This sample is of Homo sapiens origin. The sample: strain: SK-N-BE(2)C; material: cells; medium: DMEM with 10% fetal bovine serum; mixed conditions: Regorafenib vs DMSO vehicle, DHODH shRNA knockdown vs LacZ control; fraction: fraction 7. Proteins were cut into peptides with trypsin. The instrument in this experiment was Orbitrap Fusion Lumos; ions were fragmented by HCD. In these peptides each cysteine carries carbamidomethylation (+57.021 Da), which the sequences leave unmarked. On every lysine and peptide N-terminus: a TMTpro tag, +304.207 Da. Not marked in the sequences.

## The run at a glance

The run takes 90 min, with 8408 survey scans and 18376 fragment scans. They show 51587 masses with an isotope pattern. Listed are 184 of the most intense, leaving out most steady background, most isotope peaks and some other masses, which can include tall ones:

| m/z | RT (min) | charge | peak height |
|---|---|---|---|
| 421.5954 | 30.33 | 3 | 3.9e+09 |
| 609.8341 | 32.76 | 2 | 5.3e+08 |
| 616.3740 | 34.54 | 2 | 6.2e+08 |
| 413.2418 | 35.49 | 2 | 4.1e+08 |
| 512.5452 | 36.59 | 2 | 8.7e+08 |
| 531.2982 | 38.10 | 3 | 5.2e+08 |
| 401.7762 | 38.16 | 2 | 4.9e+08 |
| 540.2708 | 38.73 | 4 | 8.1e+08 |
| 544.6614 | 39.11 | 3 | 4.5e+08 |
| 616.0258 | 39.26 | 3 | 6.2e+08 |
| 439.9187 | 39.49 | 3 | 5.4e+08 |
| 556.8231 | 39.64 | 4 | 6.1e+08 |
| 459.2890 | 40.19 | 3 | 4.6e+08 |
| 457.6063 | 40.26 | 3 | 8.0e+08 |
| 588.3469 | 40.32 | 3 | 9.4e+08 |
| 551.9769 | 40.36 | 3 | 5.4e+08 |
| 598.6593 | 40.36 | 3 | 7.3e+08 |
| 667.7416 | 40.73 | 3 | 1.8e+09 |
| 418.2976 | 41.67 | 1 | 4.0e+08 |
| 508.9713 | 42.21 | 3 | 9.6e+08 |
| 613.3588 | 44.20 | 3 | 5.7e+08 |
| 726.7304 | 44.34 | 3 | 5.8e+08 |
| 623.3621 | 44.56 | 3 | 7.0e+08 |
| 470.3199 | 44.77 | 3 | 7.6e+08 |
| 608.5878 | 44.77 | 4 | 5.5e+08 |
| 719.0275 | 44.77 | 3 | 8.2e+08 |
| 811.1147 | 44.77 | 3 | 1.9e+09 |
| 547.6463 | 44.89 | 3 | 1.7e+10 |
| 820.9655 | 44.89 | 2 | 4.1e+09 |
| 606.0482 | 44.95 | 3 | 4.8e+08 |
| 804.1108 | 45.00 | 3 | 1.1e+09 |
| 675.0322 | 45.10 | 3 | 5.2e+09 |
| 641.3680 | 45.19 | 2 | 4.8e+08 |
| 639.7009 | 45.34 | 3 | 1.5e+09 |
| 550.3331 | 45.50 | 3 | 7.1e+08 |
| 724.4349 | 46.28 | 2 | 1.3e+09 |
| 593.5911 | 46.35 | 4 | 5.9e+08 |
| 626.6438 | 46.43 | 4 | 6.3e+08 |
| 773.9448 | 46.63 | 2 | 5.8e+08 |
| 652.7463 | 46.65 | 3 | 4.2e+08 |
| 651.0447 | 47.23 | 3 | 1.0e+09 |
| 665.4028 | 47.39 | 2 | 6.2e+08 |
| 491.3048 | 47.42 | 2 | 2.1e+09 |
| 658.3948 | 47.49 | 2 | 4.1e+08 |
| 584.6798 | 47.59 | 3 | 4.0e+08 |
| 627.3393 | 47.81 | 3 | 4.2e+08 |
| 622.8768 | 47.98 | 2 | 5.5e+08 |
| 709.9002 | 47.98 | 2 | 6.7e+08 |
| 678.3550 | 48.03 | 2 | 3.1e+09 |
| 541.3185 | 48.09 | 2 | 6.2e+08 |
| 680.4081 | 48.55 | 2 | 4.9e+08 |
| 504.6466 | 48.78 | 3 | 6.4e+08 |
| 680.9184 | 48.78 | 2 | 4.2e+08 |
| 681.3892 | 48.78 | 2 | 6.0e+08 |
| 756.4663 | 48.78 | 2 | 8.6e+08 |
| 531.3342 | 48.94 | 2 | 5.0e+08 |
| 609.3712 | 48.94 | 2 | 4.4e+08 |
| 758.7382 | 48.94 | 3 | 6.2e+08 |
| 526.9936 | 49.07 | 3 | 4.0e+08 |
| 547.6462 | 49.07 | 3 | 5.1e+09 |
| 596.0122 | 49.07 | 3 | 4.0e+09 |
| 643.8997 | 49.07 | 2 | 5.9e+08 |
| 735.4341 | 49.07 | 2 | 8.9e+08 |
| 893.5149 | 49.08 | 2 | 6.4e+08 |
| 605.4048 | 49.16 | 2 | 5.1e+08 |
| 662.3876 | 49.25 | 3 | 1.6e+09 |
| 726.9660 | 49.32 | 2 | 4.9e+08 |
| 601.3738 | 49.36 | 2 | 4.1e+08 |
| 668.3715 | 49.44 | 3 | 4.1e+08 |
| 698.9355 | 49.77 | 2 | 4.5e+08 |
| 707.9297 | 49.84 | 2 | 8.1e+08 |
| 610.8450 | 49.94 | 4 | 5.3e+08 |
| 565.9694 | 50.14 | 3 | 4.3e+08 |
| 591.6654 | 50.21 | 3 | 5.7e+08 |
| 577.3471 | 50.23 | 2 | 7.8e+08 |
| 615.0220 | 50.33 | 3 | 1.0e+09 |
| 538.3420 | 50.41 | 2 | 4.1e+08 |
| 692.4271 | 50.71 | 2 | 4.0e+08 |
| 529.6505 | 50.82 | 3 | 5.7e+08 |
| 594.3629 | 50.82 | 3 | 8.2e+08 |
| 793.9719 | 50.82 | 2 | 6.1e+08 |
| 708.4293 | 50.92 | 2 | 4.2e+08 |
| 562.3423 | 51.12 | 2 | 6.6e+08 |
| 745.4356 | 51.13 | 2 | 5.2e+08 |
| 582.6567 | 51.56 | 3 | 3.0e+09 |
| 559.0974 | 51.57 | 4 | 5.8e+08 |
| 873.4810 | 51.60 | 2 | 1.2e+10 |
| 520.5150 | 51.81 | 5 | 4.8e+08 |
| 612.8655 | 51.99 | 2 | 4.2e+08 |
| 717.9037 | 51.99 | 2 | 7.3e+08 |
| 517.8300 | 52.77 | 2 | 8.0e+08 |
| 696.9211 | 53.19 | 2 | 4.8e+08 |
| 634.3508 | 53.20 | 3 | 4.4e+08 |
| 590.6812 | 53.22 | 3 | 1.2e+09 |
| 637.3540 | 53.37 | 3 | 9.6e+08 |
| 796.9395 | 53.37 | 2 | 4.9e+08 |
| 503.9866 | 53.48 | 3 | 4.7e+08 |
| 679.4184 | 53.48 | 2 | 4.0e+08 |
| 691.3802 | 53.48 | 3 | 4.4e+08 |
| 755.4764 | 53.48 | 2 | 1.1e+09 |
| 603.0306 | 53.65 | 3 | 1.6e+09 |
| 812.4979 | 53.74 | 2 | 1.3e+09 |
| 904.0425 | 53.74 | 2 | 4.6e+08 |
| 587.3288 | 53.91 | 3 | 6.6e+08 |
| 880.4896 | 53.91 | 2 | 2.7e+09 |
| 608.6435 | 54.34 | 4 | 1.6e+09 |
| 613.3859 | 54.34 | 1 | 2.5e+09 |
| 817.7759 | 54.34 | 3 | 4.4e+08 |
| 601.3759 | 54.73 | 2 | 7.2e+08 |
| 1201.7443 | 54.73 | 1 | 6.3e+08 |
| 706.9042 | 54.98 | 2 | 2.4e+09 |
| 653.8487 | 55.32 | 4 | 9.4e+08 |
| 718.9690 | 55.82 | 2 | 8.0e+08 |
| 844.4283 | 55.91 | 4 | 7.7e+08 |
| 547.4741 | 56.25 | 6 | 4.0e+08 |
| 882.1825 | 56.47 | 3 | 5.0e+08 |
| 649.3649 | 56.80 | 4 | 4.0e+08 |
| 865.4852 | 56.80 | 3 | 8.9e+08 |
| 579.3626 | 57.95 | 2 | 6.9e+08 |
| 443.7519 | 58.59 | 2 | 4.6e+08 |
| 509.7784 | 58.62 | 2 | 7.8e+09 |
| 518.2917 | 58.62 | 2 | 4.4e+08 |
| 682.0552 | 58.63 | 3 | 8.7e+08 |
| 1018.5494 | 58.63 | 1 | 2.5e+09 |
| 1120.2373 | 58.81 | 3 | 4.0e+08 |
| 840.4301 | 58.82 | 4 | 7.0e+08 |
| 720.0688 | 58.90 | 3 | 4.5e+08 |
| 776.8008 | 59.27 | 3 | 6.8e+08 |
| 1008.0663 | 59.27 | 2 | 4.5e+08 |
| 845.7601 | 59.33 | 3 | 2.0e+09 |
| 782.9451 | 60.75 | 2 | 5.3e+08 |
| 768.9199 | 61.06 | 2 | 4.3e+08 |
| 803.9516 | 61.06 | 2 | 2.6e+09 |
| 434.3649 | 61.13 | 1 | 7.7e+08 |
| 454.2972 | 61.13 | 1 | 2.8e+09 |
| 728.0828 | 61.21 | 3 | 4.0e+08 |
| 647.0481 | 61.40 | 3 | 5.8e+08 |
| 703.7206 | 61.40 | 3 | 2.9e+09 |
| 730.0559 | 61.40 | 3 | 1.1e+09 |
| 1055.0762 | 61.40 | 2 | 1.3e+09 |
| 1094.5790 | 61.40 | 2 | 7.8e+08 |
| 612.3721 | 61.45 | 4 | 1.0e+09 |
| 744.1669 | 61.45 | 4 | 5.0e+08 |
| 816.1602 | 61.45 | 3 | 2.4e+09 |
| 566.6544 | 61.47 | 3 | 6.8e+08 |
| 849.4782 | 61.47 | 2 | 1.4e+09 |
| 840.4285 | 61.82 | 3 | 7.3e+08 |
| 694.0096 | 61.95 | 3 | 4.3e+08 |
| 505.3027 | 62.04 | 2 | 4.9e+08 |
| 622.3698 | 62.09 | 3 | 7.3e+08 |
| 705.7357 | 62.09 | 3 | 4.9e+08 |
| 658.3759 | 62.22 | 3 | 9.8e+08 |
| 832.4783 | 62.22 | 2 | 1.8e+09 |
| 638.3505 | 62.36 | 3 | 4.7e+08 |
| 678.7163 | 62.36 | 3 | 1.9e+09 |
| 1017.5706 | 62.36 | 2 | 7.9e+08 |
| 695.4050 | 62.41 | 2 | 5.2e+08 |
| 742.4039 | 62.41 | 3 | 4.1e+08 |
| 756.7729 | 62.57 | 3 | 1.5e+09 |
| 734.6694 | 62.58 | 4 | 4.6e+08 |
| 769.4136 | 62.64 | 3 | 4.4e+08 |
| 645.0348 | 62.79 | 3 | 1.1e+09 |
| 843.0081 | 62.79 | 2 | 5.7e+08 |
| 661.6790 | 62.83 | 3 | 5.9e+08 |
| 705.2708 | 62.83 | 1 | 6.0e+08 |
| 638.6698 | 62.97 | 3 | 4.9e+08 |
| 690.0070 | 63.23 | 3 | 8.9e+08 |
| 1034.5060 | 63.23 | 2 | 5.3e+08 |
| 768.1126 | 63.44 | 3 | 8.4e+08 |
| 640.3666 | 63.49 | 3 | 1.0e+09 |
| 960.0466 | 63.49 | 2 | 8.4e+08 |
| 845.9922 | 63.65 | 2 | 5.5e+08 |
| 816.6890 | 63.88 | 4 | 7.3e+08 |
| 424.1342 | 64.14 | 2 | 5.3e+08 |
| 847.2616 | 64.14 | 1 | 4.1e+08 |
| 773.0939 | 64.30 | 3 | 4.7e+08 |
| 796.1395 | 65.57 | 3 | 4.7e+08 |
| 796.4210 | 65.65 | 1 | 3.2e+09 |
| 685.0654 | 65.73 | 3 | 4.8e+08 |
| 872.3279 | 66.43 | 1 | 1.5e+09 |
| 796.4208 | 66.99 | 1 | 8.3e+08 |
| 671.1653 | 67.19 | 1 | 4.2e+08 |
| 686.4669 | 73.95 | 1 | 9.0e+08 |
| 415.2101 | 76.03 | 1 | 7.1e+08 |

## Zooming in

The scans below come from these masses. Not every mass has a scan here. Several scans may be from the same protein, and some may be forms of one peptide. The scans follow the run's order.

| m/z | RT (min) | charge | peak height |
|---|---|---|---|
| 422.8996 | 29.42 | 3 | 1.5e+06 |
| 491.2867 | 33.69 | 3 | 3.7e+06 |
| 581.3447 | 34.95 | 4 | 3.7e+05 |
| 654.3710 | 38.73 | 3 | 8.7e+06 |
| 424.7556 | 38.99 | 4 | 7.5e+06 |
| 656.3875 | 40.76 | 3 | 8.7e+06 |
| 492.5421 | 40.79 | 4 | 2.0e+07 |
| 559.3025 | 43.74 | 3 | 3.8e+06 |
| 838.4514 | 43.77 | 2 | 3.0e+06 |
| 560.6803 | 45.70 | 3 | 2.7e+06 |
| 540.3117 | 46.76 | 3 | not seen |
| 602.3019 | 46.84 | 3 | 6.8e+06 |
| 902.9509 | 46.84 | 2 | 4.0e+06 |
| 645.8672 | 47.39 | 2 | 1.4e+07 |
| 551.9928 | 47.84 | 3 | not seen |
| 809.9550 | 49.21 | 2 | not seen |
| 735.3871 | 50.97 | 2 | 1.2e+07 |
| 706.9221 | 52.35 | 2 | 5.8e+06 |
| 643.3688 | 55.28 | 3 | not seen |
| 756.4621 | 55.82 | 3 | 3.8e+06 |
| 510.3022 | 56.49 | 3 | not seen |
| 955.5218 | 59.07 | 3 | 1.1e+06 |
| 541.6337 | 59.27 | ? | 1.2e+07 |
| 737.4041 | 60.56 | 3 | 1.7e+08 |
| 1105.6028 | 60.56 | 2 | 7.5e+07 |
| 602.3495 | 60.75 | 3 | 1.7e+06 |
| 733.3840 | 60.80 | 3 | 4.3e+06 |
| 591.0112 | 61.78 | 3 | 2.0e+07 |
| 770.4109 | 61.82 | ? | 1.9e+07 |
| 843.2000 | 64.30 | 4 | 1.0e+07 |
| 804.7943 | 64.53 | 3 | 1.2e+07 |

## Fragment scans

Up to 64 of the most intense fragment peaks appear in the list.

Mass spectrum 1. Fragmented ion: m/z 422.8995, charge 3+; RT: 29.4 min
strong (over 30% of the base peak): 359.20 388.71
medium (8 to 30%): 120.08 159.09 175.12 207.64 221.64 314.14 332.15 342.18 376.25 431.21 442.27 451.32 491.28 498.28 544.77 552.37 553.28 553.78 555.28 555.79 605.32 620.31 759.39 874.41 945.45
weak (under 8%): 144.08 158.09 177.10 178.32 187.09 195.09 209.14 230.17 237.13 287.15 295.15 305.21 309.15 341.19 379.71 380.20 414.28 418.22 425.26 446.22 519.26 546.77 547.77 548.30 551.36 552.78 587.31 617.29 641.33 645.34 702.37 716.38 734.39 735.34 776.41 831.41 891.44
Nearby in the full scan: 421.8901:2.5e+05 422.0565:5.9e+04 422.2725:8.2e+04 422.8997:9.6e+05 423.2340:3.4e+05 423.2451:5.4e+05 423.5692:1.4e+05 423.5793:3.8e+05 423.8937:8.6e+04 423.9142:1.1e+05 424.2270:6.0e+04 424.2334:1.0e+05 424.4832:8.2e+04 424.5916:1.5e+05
Peak annotations: 175.12 is y1 +R | 359.20 is y3 +PS | 776.41 is y7 | 388.71 is y7++ | 891.44 is y8 +D | 446.22 is y8++ | 376.25 is b1 +A | 491.28 is b2 +D | 548.30 is b3 +G | 605.32 is b4 +G | 158.09 is y1-NH3 | 341.19 is y3-H2O | 342.18 is y3-NH3 | 498.28 is y4-NH3 | 645.34 is y5-NH3 | 702.37 is y6-NH3 | 759.39 is y7-NH3 | 379.71 is y7-H2O++ | 380.20 is y7-NH3++ | 874.41 is y8-NH3 | 587.31 is b4-H2O | 418.22 is int. GGFR | 120.08 is immonium F | 305.21 is tag ion
Top candidate: ADGGFRPSR
Confidence: 0.99
Competing matches: none
Source protein: NAD kinase 2, mitochondrial (NADK2, Q4G0N4)

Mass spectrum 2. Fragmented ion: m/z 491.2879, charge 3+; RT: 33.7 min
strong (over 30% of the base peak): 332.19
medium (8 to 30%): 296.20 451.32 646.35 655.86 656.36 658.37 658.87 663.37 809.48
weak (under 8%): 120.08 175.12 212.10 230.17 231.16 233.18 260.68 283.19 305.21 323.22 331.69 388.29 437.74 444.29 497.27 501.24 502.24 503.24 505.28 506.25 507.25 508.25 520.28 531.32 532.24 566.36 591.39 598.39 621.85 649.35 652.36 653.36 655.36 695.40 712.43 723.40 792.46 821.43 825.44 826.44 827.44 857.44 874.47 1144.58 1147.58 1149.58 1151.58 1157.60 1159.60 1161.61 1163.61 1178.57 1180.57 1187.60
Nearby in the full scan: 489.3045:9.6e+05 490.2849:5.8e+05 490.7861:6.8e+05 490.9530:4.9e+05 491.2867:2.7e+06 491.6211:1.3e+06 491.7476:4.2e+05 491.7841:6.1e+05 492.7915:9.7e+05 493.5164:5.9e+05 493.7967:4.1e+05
Peak annotations: 451.32 is y1 +K | 598.39 is y2 +F | 712.43 is y3 +N | 809.48 is y4 +P | 231.16 is b1++ +R | 663.37 is b3 +SD | 332.19 is b3++ | 874.47 is b5 +PN | 437.74 is b5++ | 695.40 is y3-NH3 | 792.46 is y4-NH3 | 531.32 is b2-NH3 | 646.35 is b3-NH3 | 857.44 is b5-NH3 | 212.10 is int. PN | 120.08 is immonium F | 305.21 is tag ion
Top candidate: RSDPNFK
Confidence: 0.99
Competing matches: none
Source protein: Mitochondrial import receptor subunit TOM20 homolog (TOMM20, Q15388)

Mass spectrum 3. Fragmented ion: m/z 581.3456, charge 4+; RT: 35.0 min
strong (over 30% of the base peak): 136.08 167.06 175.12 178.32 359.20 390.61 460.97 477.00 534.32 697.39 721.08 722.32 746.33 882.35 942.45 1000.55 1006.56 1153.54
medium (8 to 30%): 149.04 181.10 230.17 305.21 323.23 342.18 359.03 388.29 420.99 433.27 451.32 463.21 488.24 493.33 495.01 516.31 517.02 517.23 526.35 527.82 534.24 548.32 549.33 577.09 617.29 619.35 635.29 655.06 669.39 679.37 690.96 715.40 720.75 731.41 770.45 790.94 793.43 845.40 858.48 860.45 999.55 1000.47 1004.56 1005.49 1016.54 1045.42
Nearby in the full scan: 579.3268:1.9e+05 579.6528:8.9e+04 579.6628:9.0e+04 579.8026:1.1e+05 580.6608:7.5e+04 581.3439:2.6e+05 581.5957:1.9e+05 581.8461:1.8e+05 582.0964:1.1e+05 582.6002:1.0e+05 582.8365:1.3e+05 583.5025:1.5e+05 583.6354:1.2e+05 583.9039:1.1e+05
Peak annotations: 175.12 is y1 +R | 359.20 is y3 +PS | 488.24 is y4 +E | 617.29 is y5 +E | 746.33 is y6 +E | 845.40 is y7 +V | 942.45 is y8 +P | 1153.54 is y10 +PN | 793.43 is y11++ +K | 390.61 is b2+++ +KK | 690.96 is b4++ +PN | 460.97 is b4+++ | 493.33 is b5+++ +P | 526.35 is b6+++ +V | 342.18 is y3-NH3 | 577.09 is p-NH3++++ | 305.21 is tag ion
Top candidate: KKPNPVEEEPSR
Confidence: 0.99
Competing matches: none
Source protein: Proliferation marker protein Ki-67 (MKI67, P46013)

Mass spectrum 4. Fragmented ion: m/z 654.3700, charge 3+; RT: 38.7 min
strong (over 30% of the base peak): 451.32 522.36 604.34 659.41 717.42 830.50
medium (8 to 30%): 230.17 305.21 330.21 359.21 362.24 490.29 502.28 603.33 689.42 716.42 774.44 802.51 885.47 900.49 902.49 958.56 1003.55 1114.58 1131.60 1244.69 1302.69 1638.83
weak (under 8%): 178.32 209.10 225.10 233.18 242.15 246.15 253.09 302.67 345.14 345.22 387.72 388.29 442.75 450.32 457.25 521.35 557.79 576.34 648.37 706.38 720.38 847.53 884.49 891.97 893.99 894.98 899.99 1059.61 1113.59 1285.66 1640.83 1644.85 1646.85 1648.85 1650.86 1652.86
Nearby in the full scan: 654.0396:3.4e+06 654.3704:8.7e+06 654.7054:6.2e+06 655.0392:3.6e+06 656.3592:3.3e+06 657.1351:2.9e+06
Peak annotations: 451.32 is y1 +K | 522.36 is y2 +A | 659.41 is y3 +H | 330.21 is y3++ | 774.44 is y4 +D | 387.72 is y4++ | 902.49 is y5 +Q | 1003.55 is y6 +T | 502.28 is y6++ | 1131.60 is y7 +Q | 1244.69 is y8 +L | 362.24 is b1 +G | 490.29 is b2 +Q | 604.34 is b3 +N | 717.42 is b4 +L | 830.50 is b5 +L | 958.56 is b6 +Q | 1059.61 is b7 +T | 1302.69 is b9 +QD | 720.38 is b10++ +H | 884.49 is y5-H2O | 885.47 is y5-NH3 | 442.75 is y5-H2O++ | 1113.59 is y7-H2O | 1114.58 is y7-NH3 | 557.79 is y7-NH3++ | 1285.66 is b9-NH3 | 576.34 is a3 | 689.42 is a4 | 802.51 is a5 | 648.37 is p-H2O+++ | 209.10 is int. HA | 225.10 is int. DH-CO | 242.15 is int. LQ | 253.09 is int. DH | 345.14 is int. TQD | 305.21 is tag ion
Top candidate: GQNLLQTQDHAK
Confidence: 0.99
Competing matches: none
Source protein: Proliferation marker protein Ki-67 (MKI67, P46013)

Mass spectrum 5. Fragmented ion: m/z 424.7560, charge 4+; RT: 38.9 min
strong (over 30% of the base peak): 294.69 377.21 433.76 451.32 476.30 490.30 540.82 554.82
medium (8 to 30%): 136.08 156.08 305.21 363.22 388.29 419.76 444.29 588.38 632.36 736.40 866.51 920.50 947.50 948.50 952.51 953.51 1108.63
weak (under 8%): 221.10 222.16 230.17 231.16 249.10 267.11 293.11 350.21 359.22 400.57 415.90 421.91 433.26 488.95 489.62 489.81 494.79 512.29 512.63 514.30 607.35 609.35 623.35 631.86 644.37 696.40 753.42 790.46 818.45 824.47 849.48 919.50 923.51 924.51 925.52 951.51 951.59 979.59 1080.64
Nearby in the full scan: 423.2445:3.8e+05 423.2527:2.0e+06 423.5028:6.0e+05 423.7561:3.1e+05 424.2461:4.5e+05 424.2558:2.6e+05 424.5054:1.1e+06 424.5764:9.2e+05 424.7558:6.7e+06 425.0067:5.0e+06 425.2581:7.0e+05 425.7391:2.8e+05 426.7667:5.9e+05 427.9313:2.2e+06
Peak annotations: 451.32 is y1 +K | 588.38 is y2 +H | 294.69 is y2++ | 359.22 is y3++ +E | 231.16 is b1++ +R | 753.42 is b3 +YE | 377.21 is b3++ | 866.51 is b4 +L | 433.76 is b4++ | 979.59 is b5 +L | 490.30 is b5++ | 1108.63 is b6 +E | 554.82 is b6++ | 623.35 is b7++ +H | 415.90 is b7+++ | 350.21 is y3-H2O++ | 609.35 is y7-H2O++ | 607.35 is b2-NH3 | 736.40 is b3-NH3 | 849.48 is b4-NH3 | 951.59 is a5 | 1080.64 is a6 | 249.10 is int. EH-H2O | 267.11 is int. EH | 293.11 is int. YE | 136.08 is immonium Y | 305.21 is tag ion
Top candidate: RYELLEHK
Confidence: 0.99
Competing matches: none
Source protein: Tyrosine-protein kinase BAZ1B (BAZ1B, Q9UIG0)

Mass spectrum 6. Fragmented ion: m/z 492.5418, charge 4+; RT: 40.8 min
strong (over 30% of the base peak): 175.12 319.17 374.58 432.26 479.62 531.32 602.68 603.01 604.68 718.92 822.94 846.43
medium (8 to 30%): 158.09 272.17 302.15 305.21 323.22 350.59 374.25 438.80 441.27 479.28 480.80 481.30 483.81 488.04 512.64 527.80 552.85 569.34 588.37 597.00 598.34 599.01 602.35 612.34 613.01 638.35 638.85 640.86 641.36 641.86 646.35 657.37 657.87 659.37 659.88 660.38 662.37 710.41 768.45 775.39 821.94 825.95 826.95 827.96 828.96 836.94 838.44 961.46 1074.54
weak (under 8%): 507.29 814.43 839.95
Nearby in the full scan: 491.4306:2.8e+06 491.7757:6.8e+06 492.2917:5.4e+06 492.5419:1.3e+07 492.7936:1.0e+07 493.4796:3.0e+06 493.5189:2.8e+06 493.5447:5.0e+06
Peak annotations: 175.12 is y1 +R | 319.17 is y3 +GS | 432.26 is y4 +I | 531.32 is y5 +V | 646.35 is y6 +D | 775.39 is y7 +E | 846.43 is y8 +A | 961.46 is y9 +D | 1074.54 is y10 +L | 374.58 is b4+++ | 441.27 is b6+++ +AE | 718.92 is b7++ +D | 479.62 is b7+++ | 768.45 is b8++ +V | 512.64 is b8+++ | 569.34 is b10+++ +IG | 158.09 is y1-NH3 | 302.15 is y3-NH3 | 438.80 is b2-NH3++ | 552.85 is b4-NH3++ | 588.37 is b5-NH3++ | 710.41 is b7-NH3++ | 488.04 is p-H2O++++ | 305.21 is tag ion
Top candidate: RKLDAEDVIGSR
Confidence: 0.99
Competing matches: none
Source protein: Proliferation marker protein Ki-67 (MKI67, P46013)

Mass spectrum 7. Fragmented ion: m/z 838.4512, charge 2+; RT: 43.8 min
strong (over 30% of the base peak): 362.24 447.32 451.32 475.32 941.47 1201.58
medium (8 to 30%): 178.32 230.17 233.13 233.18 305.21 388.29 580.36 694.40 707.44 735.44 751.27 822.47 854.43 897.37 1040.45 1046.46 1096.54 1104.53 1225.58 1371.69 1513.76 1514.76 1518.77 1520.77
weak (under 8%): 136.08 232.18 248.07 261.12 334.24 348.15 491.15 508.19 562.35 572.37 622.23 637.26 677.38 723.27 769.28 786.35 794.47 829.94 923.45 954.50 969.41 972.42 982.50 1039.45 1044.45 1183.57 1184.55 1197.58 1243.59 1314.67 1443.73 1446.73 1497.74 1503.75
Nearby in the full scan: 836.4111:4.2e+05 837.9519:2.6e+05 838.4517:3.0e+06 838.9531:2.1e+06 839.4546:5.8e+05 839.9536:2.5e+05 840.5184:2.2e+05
Peak annotations: 451.32 is y1 +K | 580.36 is y2 +E | 694.40 is y3 +N | 854.43 is y4 +C | 941.47 is y5 +S | 1104.53 is y6 +Y | 1201.58 is y7 +P | 1314.67 is y8 +L | 362.24 is b1 +G | 475.32 is b2 +L | 572.37 is b3 +P | 735.44 is b4 +Y | 822.47 is b5 +S | 982.50 is b6 +C | 1096.54 is b7 +N | 1225.58 is b8 +E | 562.35 is y2-H2O | 677.38 is y3-NH3 | 923.45 is y5-H2O | 1183.57 is y7-H2O | 1184.55 is y7-NH3 | 334.24 is a1 | 447.32 is a2 | 707.44 is a4 | 794.47 is a5 | 954.50 is a6 | 1197.58 is a8 | 829.94 is p-NH3++ | 233.13 is int. PY-CO | 248.07 is int. SC | 261.12 is int. PY | 348.15 is int. PYS | 491.15 is int. SCNE | 508.19 is int. PYSC | 622.23 is int. PYSCN | 751.27 is int. PYSCNE | 136.08 is immonium Y | 305.21 is tag ion
Top candidate: GLPYSCNEK
Confidence: 0.99
Competing matches: none
Source protein: G-rich sequence factor 1 (GRSF1, Q12849)

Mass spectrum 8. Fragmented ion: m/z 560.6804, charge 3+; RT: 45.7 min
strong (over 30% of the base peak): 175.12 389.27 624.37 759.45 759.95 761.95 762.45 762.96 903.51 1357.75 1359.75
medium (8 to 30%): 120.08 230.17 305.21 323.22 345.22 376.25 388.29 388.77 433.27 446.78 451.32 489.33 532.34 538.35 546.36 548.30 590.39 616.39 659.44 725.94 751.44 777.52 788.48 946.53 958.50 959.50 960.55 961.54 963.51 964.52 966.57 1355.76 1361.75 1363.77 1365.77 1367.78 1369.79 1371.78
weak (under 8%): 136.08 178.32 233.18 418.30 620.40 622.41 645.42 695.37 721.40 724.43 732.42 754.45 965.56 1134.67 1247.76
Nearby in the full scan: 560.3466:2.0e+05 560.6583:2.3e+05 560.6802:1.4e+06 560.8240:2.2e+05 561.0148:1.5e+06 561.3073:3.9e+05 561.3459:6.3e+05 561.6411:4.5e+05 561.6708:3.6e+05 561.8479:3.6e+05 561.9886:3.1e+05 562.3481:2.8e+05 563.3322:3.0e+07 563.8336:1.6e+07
Peak annotations: 451.32 is y1 +K | 777.52 is y4 +GIR | 389.27 is y4++ | 446.78 is y5++ +D | 1134.67 is y7 +LE | 1247.76 is y8 +L | 433.27 is b1 +Q | 546.36 is b2 +L | 659.44 is b3 +L | 788.48 is b4 +E | 903.51 is b5 +D | 590.39 is y2-NH3 | 305.21 is tag ion
Top candidate: QLLEDGIRK
Confidence: 0.99
Competing matches: none
Source protein: WASH complex subunit 5 (WASHC5, Q12768)

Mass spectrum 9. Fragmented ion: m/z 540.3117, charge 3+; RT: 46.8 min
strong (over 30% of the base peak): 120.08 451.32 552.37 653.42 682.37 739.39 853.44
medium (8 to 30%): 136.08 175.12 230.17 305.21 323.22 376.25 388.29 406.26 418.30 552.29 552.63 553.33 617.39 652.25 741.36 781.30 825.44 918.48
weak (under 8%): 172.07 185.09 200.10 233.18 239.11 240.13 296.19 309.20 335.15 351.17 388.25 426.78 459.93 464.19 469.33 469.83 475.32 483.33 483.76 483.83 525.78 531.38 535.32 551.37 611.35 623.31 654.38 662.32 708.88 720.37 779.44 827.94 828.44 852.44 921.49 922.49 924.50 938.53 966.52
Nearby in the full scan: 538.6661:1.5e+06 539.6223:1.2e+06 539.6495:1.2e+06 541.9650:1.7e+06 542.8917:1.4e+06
Peak annotations: 451.32 is y1 +K | 552.37 is y2 +T | 653.42 is y3 +T | 406.26 is b1 +T | 553.33 is b2 +F | 682.37 is b3 +E | 739.39 is b4 +G | 853.44 is b5 +N | 966.52 is b6 +L | 535.32 is b2-H2O | 654.38 is a3 | 825.44 is a5 | 938.53 is a6 | 172.07 is int. GN | 120.08 is immonium F | 305.21 is tag ion
Top candidate: TFEGNLTTK
Confidence: 0.99
Competing matches: none
Source protein: Pre-mRNA-processing-splicing factor 8 (PRPF8, Q6P2Q9)

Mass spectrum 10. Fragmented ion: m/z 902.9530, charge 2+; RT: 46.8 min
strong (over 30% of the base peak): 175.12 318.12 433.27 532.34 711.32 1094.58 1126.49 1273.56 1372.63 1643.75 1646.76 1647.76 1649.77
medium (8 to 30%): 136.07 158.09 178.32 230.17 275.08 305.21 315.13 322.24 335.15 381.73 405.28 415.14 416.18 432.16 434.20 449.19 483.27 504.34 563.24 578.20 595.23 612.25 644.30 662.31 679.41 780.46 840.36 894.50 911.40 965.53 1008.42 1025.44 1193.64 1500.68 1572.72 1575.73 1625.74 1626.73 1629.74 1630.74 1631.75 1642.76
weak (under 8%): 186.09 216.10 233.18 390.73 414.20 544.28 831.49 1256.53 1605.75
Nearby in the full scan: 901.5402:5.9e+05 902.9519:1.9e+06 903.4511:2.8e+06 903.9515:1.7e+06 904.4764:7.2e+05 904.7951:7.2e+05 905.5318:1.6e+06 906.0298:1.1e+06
Peak annotations: 175.12 is y1 +R | 335.15 is y2 +C | 449.19 is y3 +N | 612.25 is y4 +Y | 711.32 is y5 +V | 840.36 is y6 +E | 911.40 is y7 +A | 1025.44 is y8 +N | 1126.49 is y9 +T | 1273.56 is y10 +F | 1372.63 is y11 +V | 433.27 is b1 +Q | 532.34 is b2 +V | 679.41 is b3 +F | 780.46 is b4 +T | 894.50 is b5 +N | 965.53 is b6 +A | 1094.58 is b7 +E | 1193.64 is b8 +V | 158.09 is y1-NH3 | 318.12 is y2-NH3 | 432.16 is y3-NH3 | 595.23 is y4-NH3 | 1008.42 is y8-NH3 | 1256.53 is y10-NH3 | 405.28 is a1 | 504.34 is a2 | 186.09 is int. NA | 216.10 is int. TN | 275.08 is int. NC | 315.13 is int. NAE | 414.20 is int. NAEV | 416.18 is int. TNAE | 434.20 is int. FTNA | 136.07 is immonium Y | 305.21 is tag ion
Top candidate: QVFTNAEVYNCR
Confidence: 0.99
Competing matches: none
Source protein: Tyrosine-protein kinase BAZ1B (BAZ1B, Q9UIG0)

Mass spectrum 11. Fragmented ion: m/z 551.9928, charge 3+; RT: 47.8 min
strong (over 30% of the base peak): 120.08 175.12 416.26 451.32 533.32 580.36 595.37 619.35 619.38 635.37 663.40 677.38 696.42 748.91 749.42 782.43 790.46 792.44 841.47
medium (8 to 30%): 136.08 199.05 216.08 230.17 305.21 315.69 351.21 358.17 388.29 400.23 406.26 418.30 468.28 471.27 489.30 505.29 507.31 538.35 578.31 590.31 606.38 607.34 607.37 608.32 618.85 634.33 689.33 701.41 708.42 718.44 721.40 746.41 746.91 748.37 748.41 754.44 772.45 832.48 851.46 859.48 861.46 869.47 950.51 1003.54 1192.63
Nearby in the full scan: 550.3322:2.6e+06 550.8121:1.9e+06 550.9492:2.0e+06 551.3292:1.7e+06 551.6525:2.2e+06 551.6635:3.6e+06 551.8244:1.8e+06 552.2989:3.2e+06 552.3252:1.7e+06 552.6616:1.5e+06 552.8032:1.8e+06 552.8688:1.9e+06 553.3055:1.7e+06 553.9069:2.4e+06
Peak annotations: 451.32 is y1 +K | 538.35 is y2 +S | 595.37 is y3 +G | 696.42 is y4 +T | 418.30 is b1 +L | 533.32 is b2 +D | 701.41 is b4 +PA | 772.45 is b5 +A | 859.48 is b6 +S | 468.28 is y7-H2O++ | 754.44 is b5-H2O | 841.47 is b6-H2O | 305.21 is tag ion
Top candidate: LDPAASVTGSK
Confidence: 0.99
Competing matches: none
Source protein: Proliferation marker protein Ki-67 (MKI67, P46013)

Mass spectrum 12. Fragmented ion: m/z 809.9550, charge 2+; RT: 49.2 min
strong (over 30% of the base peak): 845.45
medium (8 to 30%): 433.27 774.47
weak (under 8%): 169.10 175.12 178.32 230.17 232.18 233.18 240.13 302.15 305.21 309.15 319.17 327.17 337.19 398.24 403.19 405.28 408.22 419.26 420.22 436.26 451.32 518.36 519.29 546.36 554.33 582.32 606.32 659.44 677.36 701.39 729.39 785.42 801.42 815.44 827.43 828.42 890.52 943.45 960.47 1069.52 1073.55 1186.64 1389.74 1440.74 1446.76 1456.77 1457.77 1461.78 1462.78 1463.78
Peak annotations: 175.12 is y1 +R | 319.17 is y3 +GS | 420.22 is y4 +T | 519.29 is y5 +V | 606.32 is y6 +S | 677.36 is y7 +A | 845.45 is y9 +PA | 960.47 is y10 +D | 1073.55 is y11 +L | 1186.64 is y12 +I | 433.27 is b1 +Q | 546.36 is b2 +I | 659.44 is b3 +L | 774.47 is b4 +D | 302.15 is y3-NH3 | 403.19 is y4-NH3 | 827.43 is y9-H2O | 828.42 is y9-NH3 | 943.45 is y10-NH3 | 405.28 is a1 | 518.36 is a2 | 169.10 is int. PA | 240.13 is int. PAA | 327.17 is int. PAAS | 305.21 is tag ion
Top candidate: QILDPAASVTGSR
Confidence: 0.99
Competing matches: none
Source protein: Proliferation marker protein Ki-67 (MKI67, P46013)

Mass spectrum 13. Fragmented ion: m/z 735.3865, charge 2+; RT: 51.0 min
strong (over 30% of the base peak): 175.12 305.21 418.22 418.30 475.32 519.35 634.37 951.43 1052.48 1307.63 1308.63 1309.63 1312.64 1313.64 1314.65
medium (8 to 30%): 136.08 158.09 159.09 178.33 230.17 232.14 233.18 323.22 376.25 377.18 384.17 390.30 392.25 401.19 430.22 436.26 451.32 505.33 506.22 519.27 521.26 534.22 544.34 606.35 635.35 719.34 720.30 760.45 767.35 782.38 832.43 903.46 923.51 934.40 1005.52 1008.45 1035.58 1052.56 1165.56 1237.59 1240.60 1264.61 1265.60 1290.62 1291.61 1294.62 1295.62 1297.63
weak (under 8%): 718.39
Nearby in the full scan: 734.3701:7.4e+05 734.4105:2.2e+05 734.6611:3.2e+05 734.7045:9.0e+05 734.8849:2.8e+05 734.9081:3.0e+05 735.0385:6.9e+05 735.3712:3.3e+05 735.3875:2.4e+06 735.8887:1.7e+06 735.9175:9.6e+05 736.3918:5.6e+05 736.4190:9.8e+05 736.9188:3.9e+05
Peak annotations: 175.12 is y1 +R | 232.14 is y2 +G | 418.22 is y3 +W | 767.35 is y6 +GYE | 951.43 is y8 +PS | 1052.48 is y9 +T | 418.30 is b1 +L | 519.35 is b2 +T | 760.45 is b5 +PSG | 923.51 is b6 +Y | 1052.56 is b7 +E | 158.09 is y1-NH3 | 401.19 is y3-NH3 | 934.40 is y8-NH3 | 390.30 is a1 | 534.22 is int. PSGYE | 720.30 is int. PSGYEW | 136.08 is immonium Y | 159.09 is immonium W | 305.21 is tag ion
Top candidate: LTPSGYEWGR
Confidence: 0.99
Competing matches: none
Source protein: Pre-mRNA-processing-splicing factor 8 (PRPF8, Q6P2Q9)

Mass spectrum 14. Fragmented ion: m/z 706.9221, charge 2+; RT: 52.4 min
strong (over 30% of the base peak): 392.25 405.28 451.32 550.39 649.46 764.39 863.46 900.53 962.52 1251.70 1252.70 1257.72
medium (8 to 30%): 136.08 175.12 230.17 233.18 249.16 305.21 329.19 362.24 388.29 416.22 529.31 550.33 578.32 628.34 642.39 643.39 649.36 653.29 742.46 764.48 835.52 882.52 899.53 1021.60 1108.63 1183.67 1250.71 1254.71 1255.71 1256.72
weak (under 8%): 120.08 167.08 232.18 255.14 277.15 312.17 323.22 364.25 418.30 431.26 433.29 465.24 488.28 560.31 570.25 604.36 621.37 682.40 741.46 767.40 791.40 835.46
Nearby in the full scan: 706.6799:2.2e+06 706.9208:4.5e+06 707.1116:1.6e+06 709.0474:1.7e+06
Peak annotations: 451.32 is y1 +K | 550.39 is y2 +V | 649.46 is y3 +V | 764.48 is y4 +D | 835.52 is y5 +A | 1021.60 is y6 +W | 392.25 is b1 +S | 578.32 is b2 +W | 649.36 is b3 +A | 764.39 is b4 +D | 863.46 is b5 +V | 962.52 is b6 +V | 560.31 is b2-H2O | 364.25 is a1 | 550.33 is a2 | 621.37 is a3 | 835.46 is a5 | 305.21 is tag ion
Top candidate: SWADVVK
Confidence: 0.99
Competing matches: none
Source protein: Proliferation marker protein Ki-67 (MKI67, P46013)

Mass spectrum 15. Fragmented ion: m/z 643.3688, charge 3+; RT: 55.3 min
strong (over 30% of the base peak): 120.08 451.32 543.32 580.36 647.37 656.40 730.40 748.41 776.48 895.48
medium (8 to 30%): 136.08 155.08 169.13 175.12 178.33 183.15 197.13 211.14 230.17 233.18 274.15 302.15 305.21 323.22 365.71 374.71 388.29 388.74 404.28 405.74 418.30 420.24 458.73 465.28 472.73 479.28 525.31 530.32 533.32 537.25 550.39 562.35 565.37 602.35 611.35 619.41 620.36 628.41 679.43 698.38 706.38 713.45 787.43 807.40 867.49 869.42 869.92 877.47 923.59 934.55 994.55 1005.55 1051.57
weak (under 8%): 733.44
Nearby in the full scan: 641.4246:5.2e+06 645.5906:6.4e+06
Peak annotations: 451.32 is y1 +K | 580.36 is y2 +E | 679.43 is y3 +V | 776.48 is y4 +P | 388.74 is y4++ | 934.55 is y6 +GT | 420.24 is b1 +D | 533.32 is b2 +I | 647.37 is b3 +N | 748.41 is b4 +T | 895.48 is b5 +F | 994.55 is b6 +V | 1051.57 is b7 +G | 562.35 is y2-H2O | 730.40 is b4-H2O | 877.47 is b5-H2O | 867.49 is a5 | 169.13 is int. PV-CO | 197.13 is int. PV | 120.08 is immonium F | 305.21 is tag ion
Top candidate: DINTFVGTPVEK
Confidence: 0.99
Competing matches: none
Source protein: Proliferation marker protein Ki-67 (MKI67, P46013)

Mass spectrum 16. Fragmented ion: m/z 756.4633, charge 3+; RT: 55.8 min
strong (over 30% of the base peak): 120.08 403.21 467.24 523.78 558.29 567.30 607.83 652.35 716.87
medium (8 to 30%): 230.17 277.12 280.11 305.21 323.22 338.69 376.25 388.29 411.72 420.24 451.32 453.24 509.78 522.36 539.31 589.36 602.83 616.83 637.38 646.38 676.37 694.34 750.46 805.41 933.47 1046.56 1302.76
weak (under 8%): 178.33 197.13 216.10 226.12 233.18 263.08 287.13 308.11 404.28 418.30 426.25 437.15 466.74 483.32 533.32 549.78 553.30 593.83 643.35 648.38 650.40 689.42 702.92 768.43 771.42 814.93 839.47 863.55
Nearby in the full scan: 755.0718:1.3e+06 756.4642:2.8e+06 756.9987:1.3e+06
Peak annotations: 451.32 is y1 +K | 522.36 is y2 +A | 637.38 is y3 +D | 750.46 is y4 +L | 863.55 is y5 +L | 1302.76 is y9 | 420.24 is b1 +D | 533.32 is b2 +I | 483.32 is b3++ +K | 589.36 is b5++ +PD | 646.38 is b6++ +N | 702.92 is b7++ +L | 305.21 is tag ion
Top candidate: DIKPDNLLLDAK
Confidence: 0.90
Competing matches: none
Source protein: Serine/threonine-protein kinase 38-like (STK38L, Q9Y2H1)

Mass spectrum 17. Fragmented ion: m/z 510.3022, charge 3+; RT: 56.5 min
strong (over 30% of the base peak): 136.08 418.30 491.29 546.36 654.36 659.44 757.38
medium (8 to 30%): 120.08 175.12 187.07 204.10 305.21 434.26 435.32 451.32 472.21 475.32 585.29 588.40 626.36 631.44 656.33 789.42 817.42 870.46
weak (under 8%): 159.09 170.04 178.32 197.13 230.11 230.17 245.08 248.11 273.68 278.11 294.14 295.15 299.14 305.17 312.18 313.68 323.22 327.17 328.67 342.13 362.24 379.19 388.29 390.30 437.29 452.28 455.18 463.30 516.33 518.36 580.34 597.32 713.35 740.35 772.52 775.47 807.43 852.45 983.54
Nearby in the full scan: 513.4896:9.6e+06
Peak annotations: 175.12 is y1 +R | 312.18 is y2 +H | 472.21 is y3 +C | 585.29 is y4 +L | 656.33 is y5 +A | 328.67 is y5++ | 757.38 is y6 +T | 379.19 is y6++ | 870.46 is y7 +L | 983.54 is y8 +I | 418.30 is b1 +L | 546.36 is b2 +Q | 659.44 is b3 +I | 772.52 is b4 +L | 295.15 is y2-NH3 | 455.18 is y3-NH3 | 740.35 is y6-NH3 | 852.45 is y7-H2O | 390.30 is a1 | 518.36 is a2 | 631.44 is a3 | 305.21 is tag ion
Top candidate: LQILTALCHR
Confidence: 0.99
Competing matches: none
Source protein: Tyrosine-protein kinase BAZ1B (BAZ1B, Q9UIG0)

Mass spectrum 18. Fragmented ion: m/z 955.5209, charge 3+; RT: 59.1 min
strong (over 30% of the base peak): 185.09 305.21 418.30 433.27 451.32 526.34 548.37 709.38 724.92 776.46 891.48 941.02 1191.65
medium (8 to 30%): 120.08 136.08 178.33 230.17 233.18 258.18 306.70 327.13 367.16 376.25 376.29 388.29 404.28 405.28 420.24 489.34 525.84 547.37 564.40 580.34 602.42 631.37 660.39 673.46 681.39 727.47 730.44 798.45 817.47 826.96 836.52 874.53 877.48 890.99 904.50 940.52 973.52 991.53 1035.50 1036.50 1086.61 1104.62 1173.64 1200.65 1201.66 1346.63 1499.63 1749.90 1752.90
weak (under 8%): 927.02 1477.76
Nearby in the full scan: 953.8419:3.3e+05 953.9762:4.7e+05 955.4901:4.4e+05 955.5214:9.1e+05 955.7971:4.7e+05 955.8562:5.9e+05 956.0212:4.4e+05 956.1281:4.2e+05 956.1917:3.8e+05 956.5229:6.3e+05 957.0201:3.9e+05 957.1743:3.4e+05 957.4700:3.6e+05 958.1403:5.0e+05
Peak annotations: 451.32 is y1 +K | 548.37 is y2 +P | 776.46 is y4 +PM | 631.37 is b3 +PTQ | 730.44 is b4 +V | 817.47 is b5 +S | 904.50 is b6 +S | 991.53 is b7 +S | 1104.62 is b8 +L | 1191.65 is b9 +S | 973.52 is b7-H2O | 1086.61 is b8-H2O | 1173.64 is b9-H2O | 305.21 is tag ion
Top candidate: PTQVSSSLSPEGTLTVEAPMPK
Confidence: 0.90
Competing matches: none
Source protein: Heat shock protein beta-1 (HSPB1, P04792)

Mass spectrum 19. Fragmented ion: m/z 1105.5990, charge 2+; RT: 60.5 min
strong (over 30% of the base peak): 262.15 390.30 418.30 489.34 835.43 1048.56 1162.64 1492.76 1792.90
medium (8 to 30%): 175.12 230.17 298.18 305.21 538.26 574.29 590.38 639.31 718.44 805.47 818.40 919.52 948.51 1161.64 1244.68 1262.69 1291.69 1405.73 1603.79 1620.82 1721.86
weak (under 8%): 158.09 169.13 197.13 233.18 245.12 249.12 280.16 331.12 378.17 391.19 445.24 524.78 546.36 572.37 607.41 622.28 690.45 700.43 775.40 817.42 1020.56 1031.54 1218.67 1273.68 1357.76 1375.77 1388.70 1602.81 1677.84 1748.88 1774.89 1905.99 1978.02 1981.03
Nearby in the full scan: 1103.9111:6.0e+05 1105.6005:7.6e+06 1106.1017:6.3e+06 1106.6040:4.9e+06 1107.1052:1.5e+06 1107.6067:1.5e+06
Peak annotations: 175.12 is y1 +R | 262.15 is y2 +S | 391.19 is y3 +E | 538.26 is y4 +F | 639.31 is y5 +T | 835.43 is y7 +PV | 948.51 is y8 +I | 1162.64 is y10 +IT | 1291.69 is y11 +E | 1405.73 is y12 +N | 1492.76 is y13 +S | 1620.82 is y14 +Q | 1721.86 is y15 +T | 1792.90 is y16 +A | 418.30 is b1 +L | 489.34 is b2 +A | 590.38 is b3 +T | 718.44 is b4 +Q | 805.47 is b5 +S | 919.52 is b6 +N | 1048.56 is b7 +E | 1161.64 is b8 +I | 1262.69 is b9 +T | 1375.77 is b10 +I | 158.09 is y1-NH3 | 245.12 is y2-NH3 | 622.28 is y5-NH3 | 817.42 is y7-H2O | 818.40 is y7-NH3 | 1273.68 is y11-H2O | 1388.70 is y12-NH3 | 1602.81 is y14-H2O | 1603.79 is y14-NH3 | 1774.89 is y16-H2O | 572.37 is b3-H2O | 700.43 is b4-H2O | 1244.68 is b9-H2O | 1357.76 is b10-H2O | 390.30 is a1 | 690.45 is a4 | 1020.56 is a7 | 169.13 is int. PV-CO | 197.13 is int. PV | 249.12 is int. TF | 280.16 is int. PVT-H2O | 298.18 is int. PVT | 331.12 is int. SNE | 378.17 is int. TFE | 445.24 is int. PVTF | 574.29 is int. PVTFE | 305.21 is tag ion
Top candidate: LATQSNEITIPVTFESR
Confidence: 0.99
Competing matches: none
Source protein: Heat shock protein beta-1 (HSPB1, P04792)

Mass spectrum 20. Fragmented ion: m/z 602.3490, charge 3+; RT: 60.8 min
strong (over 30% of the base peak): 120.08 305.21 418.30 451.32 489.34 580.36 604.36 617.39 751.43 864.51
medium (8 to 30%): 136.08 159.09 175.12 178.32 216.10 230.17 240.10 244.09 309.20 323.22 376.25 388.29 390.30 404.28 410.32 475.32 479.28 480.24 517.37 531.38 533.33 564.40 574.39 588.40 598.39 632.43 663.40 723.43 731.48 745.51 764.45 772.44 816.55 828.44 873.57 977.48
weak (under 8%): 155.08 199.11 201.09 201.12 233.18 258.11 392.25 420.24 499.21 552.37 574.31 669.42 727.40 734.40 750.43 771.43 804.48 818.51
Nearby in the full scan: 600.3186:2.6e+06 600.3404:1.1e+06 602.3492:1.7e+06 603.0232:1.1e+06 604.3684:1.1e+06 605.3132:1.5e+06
Peak annotations: 451.32 is y1 +K | 580.36 is y2 +E | 727.40 is y3 +M[Oxidation] | 828.44 is y4 +T | 404.28 is b1 +V | 533.33 is b2 +E | 604.36 is b3 +A | 751.43 is b4 +F | 864.51 is b5 +L | 663.40 is y3-CH4SO | 764.45 is y4-CH4SO | 723.43 is a4 | 120.08 is immonium F | 305.21 is tag ion
Top candidate: VEAFLITM[Oxidation]EK
Confidence: 0.99
Competing matches: none
Source protein: Insulin-degrading enzyme (IDE, P14735)

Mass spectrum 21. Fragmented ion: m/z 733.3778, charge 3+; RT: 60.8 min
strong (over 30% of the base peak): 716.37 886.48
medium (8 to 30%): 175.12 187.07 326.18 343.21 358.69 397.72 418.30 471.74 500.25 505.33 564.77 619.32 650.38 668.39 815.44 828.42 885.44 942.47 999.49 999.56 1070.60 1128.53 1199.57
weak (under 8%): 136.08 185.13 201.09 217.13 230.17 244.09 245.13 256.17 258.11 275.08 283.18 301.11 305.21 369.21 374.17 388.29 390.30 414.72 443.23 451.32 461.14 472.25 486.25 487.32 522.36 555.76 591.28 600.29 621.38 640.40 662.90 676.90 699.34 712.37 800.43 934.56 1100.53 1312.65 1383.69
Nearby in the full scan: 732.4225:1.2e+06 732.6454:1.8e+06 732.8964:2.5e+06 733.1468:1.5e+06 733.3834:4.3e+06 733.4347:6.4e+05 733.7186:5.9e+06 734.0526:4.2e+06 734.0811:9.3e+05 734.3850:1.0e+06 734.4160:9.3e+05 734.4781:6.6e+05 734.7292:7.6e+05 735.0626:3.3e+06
Peak annotations: 175.12 is y1 +R | 343.21 is y3 +PA | 472.25 is y4 +E | 619.32 is y5 +F | 716.37 is y6 +P | 358.69 is y6++ | 815.44 is y7 +V | 886.48 is y8 +A | 999.56 is y9 +L | 1070.60 is y10 +A | 418.30 is b1 +L | 505.33 is b2 +S | 668.39 is b3 +Y | 828.42 is b4 +C | 885.44 is b5 +G | 942.47 is b6 +G | 999.49 is b7 +G | 1128.53 is b8 +E | 1199.57 is b9 +A | 1312.65 is b10 +L | 1383.69 is b11 +A | 326.18 is y3-NH3 | 699.34 is y6-NH3 | 487.32 is b2-H2O | 650.38 is b3-H2O | 390.30 is a1 | 640.40 is a3 | 800.43 is a4 | 1100.53 is a8 | 185.13 is int. AL | 187.07 is int. GE | 201.09 is int. EA | 217.13 is int. PF-CO | 244.09 is int. GGE | 245.13 is int. PF | 256.17 is int. ALA | 258.11 is int. GEA | 275.08 is int. CGG | 301.11 is int. GGGE | 374.17 is int. PFE | 136.08 is immonium Y | 305.21 is tag ion
Top candidate: LSYCGGGEALAVPFEPAR
Confidence: 0.99
Competing matches: none
Source protein: UPF0598 protein C8orf82 (C8orf82, Q6P1X6)

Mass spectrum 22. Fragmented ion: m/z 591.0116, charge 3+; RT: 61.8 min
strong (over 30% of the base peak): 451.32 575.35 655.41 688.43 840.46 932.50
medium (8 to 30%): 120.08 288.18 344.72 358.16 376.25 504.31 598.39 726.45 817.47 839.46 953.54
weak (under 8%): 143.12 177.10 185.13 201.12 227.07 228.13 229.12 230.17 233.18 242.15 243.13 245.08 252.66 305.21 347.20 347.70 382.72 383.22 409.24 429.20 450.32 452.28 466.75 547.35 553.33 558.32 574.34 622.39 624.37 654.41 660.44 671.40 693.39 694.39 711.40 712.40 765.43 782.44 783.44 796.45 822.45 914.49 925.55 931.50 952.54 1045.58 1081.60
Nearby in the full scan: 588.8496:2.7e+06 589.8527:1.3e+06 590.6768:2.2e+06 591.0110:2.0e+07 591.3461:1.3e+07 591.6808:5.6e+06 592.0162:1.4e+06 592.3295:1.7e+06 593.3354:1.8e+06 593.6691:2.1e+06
Peak annotations: 451.32 is y1 +K | 598.39 is y2 +F | 655.41 is y3 +G | 726.45 is y4 +A | 376.25 is b1 +A | 504.31 is b2 +Q | 575.35 is b3 +A | 688.43 is b4 +L | 817.47 is b5 +E | 932.50 is b6 +D | 1045.58 is b7 +L | 558.32 is b3-NH3 | 671.40 is b4-NH3 | 914.49 is b6-H2O | 547.35 is a3 | 660.44 is a4 | 185.13 is int. AL | 201.12 is int. DL-CO | 227.07 is int. ED-H2O | 229.12 is int. DL | 242.15 is int. LAG | 243.13 is int. LE | 245.08 is int. ED | 358.16 is int. LED | 429.20 is int. ALED | 120.08 is immonium F | 305.21 is tag ion
Top candidate: AQALEDLAGFK
Confidence: 0.50
Competing matches: AQAIEDLAGFK, 0.50
Source protein: Proliferation marker protein Ki-67 (MKI67, P46013)

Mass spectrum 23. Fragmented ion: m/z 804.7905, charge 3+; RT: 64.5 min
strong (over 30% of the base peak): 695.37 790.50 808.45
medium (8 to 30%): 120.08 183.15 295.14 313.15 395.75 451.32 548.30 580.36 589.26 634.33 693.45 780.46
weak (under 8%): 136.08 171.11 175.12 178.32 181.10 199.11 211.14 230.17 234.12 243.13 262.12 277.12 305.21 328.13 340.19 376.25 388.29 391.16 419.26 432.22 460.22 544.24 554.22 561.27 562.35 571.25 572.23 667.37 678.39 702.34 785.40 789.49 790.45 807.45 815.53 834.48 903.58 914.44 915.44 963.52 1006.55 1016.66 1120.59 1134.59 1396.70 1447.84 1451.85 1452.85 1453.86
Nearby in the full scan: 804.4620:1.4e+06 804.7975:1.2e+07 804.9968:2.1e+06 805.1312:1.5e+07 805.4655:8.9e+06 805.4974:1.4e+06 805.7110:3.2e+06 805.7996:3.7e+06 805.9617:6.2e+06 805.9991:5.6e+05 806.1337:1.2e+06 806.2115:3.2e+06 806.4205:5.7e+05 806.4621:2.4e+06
Peak annotations: 451.32 is y1 +K | 580.36 is y2 +E | 693.45 is y3 +L | 790.50 is y4 +P | 395.75 is y4++ | 903.58 is y5 +L | 1016.66 is y6 +I | 419.26 is b1 +N | 548.30 is b2 +E | 695.37 is b3 +F | 808.45 is b4 +I | 1006.55 is b6 +PT | 1120.59 is b7 +N | 1396.70 is b9 +FE | 562.35 is y2-H2O | 790.45 is b4-H2O | 667.37 is a3 | 780.46 is a4 | 171.11 is int. PT-CO | 181.10 is int. PT-H2O | 183.15 is int. IP-CO | 199.11 is int. PT | 211.14 is int. IP | 234.12 is int. NF-CO | 243.13 is int. EI | 262.12 is int. NF | 277.12 is int. EF | 295.14 is int. PTN-H2O | 313.15 is int. PTN | 340.19 is int. PLE | 391.16 is int. NFE | 460.22 is int. PTNF | 589.26 is int. PTNFE | 702.34 is int. PTNFEI | 120.08 is immonium F | 305.21 is tag ion
Top candidate: NEFIPTNFEILPLEK
Confidence: 0.99
Competing matches: none
Source protein: Insulin-degrading enzyme (IDE, P14735)

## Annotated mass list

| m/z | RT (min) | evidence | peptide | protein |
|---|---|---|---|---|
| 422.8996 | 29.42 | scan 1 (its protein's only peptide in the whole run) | ADGGFRPSR | NADK2 (rests on one peptide) |
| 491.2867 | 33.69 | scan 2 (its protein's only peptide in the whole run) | RSDPNFK | TOMM20 (rests on one peptide) |
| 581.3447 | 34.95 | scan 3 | KKPNPVEEEPSR | MKI67 |
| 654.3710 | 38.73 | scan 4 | GQNLLQTQDHAK | MKI67 |
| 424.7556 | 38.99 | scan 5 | RYELLEHK | BAZ1B |
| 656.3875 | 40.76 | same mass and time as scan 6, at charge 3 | RKLDAEDVIGSR | MKI67 |
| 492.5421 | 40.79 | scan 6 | RKLDAEDVIGSR | MKI67 |
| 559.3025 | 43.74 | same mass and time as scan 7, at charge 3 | GLPYSCNEK | GRSF1 |
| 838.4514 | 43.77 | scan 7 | GLPYSCNEK | GRSF1 |
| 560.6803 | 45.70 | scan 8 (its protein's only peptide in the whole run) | QLLEDGIRK | WASHC5 (rests on one peptide) |
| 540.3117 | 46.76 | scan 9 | TFEGNLTTK | PRPF8 |
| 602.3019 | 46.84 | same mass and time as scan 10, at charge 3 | QVFTNAEVYNCR | BAZ1B |
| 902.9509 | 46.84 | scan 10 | QVFTNAEVYNCR | BAZ1B |
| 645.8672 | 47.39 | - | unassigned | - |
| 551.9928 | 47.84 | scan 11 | LDPAASVTGSK | MKI67 |
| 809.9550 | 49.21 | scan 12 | QILDPAASVTGSR | MKI67 |
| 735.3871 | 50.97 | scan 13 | LTPSGYEWGR | PRPF8 |
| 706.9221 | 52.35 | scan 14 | SWADVVK | MKI67 |
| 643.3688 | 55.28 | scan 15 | DINTFVGTPVEK | MKI67 |
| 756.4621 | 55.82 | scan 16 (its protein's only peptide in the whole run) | DIKPDNLLLDAK | STK38L (rests on one peptide) |
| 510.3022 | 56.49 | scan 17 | LQILTALCHR | BAZ1B |
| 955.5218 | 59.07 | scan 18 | PTQVSSSLSPEGTLTVEAPMPK | HSPB1 |
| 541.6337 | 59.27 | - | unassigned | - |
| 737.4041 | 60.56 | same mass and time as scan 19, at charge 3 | LATQSNEITIPVTFESR | HSPB1 |
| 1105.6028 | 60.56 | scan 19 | LATQSNEITIPVTFESR | HSPB1 |
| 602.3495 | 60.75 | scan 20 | VEAFLITM[Oxidation]EK | IDE |
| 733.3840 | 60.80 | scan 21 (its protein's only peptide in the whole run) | LSYCGGGEALAVPFEPAR | C8orf82 (rests on one peptide) |
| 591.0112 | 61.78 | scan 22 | AQALEDLAGFK (I or L uncertain) | MKI67 |
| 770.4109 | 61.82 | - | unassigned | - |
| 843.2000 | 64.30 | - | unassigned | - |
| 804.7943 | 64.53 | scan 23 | NEFIPTNFEILPLEK | IDE |

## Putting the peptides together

- Scans 3, 4, 6, 11, 12, 14, 15 and 22: 8 peptides of Proliferation marker protein Ki-67 (MKI67, P46013). These scans cover residues 660-666, 982-993, 1218-1228, 1442-1452, 1916-1927, 2531-2543, 2652-2663 and 2891-2902 of its 3256 residues.
- Scans 5, 10 and 17: 3 peptides of Tyrosine-protein kinase BAZ1B (BAZ1B, Q9UIG0). These scans cover residues 525-532, 746-755 and 1410-1421 of its 1483 residues.
- Scans 9 and 13: 2 peptides of Pre-mRNA-processing-splicing factor 8 (PRPF8, Q6P2Q9). These scans cover residues 1793-1801 and 2230-2239 of its 2335 residues.
- Scans 18 and 19: 2 peptides of Heat shock protein beta-1 (HSPB1, P04792). These scans cover residues 150-188 of its 205 residues.
- Scans 20 and 23: 2 peptides of Insulin-degrading enzyme (IDE, P14735). These scans cover residues 528-542 and 863-872 of its 1019 residues.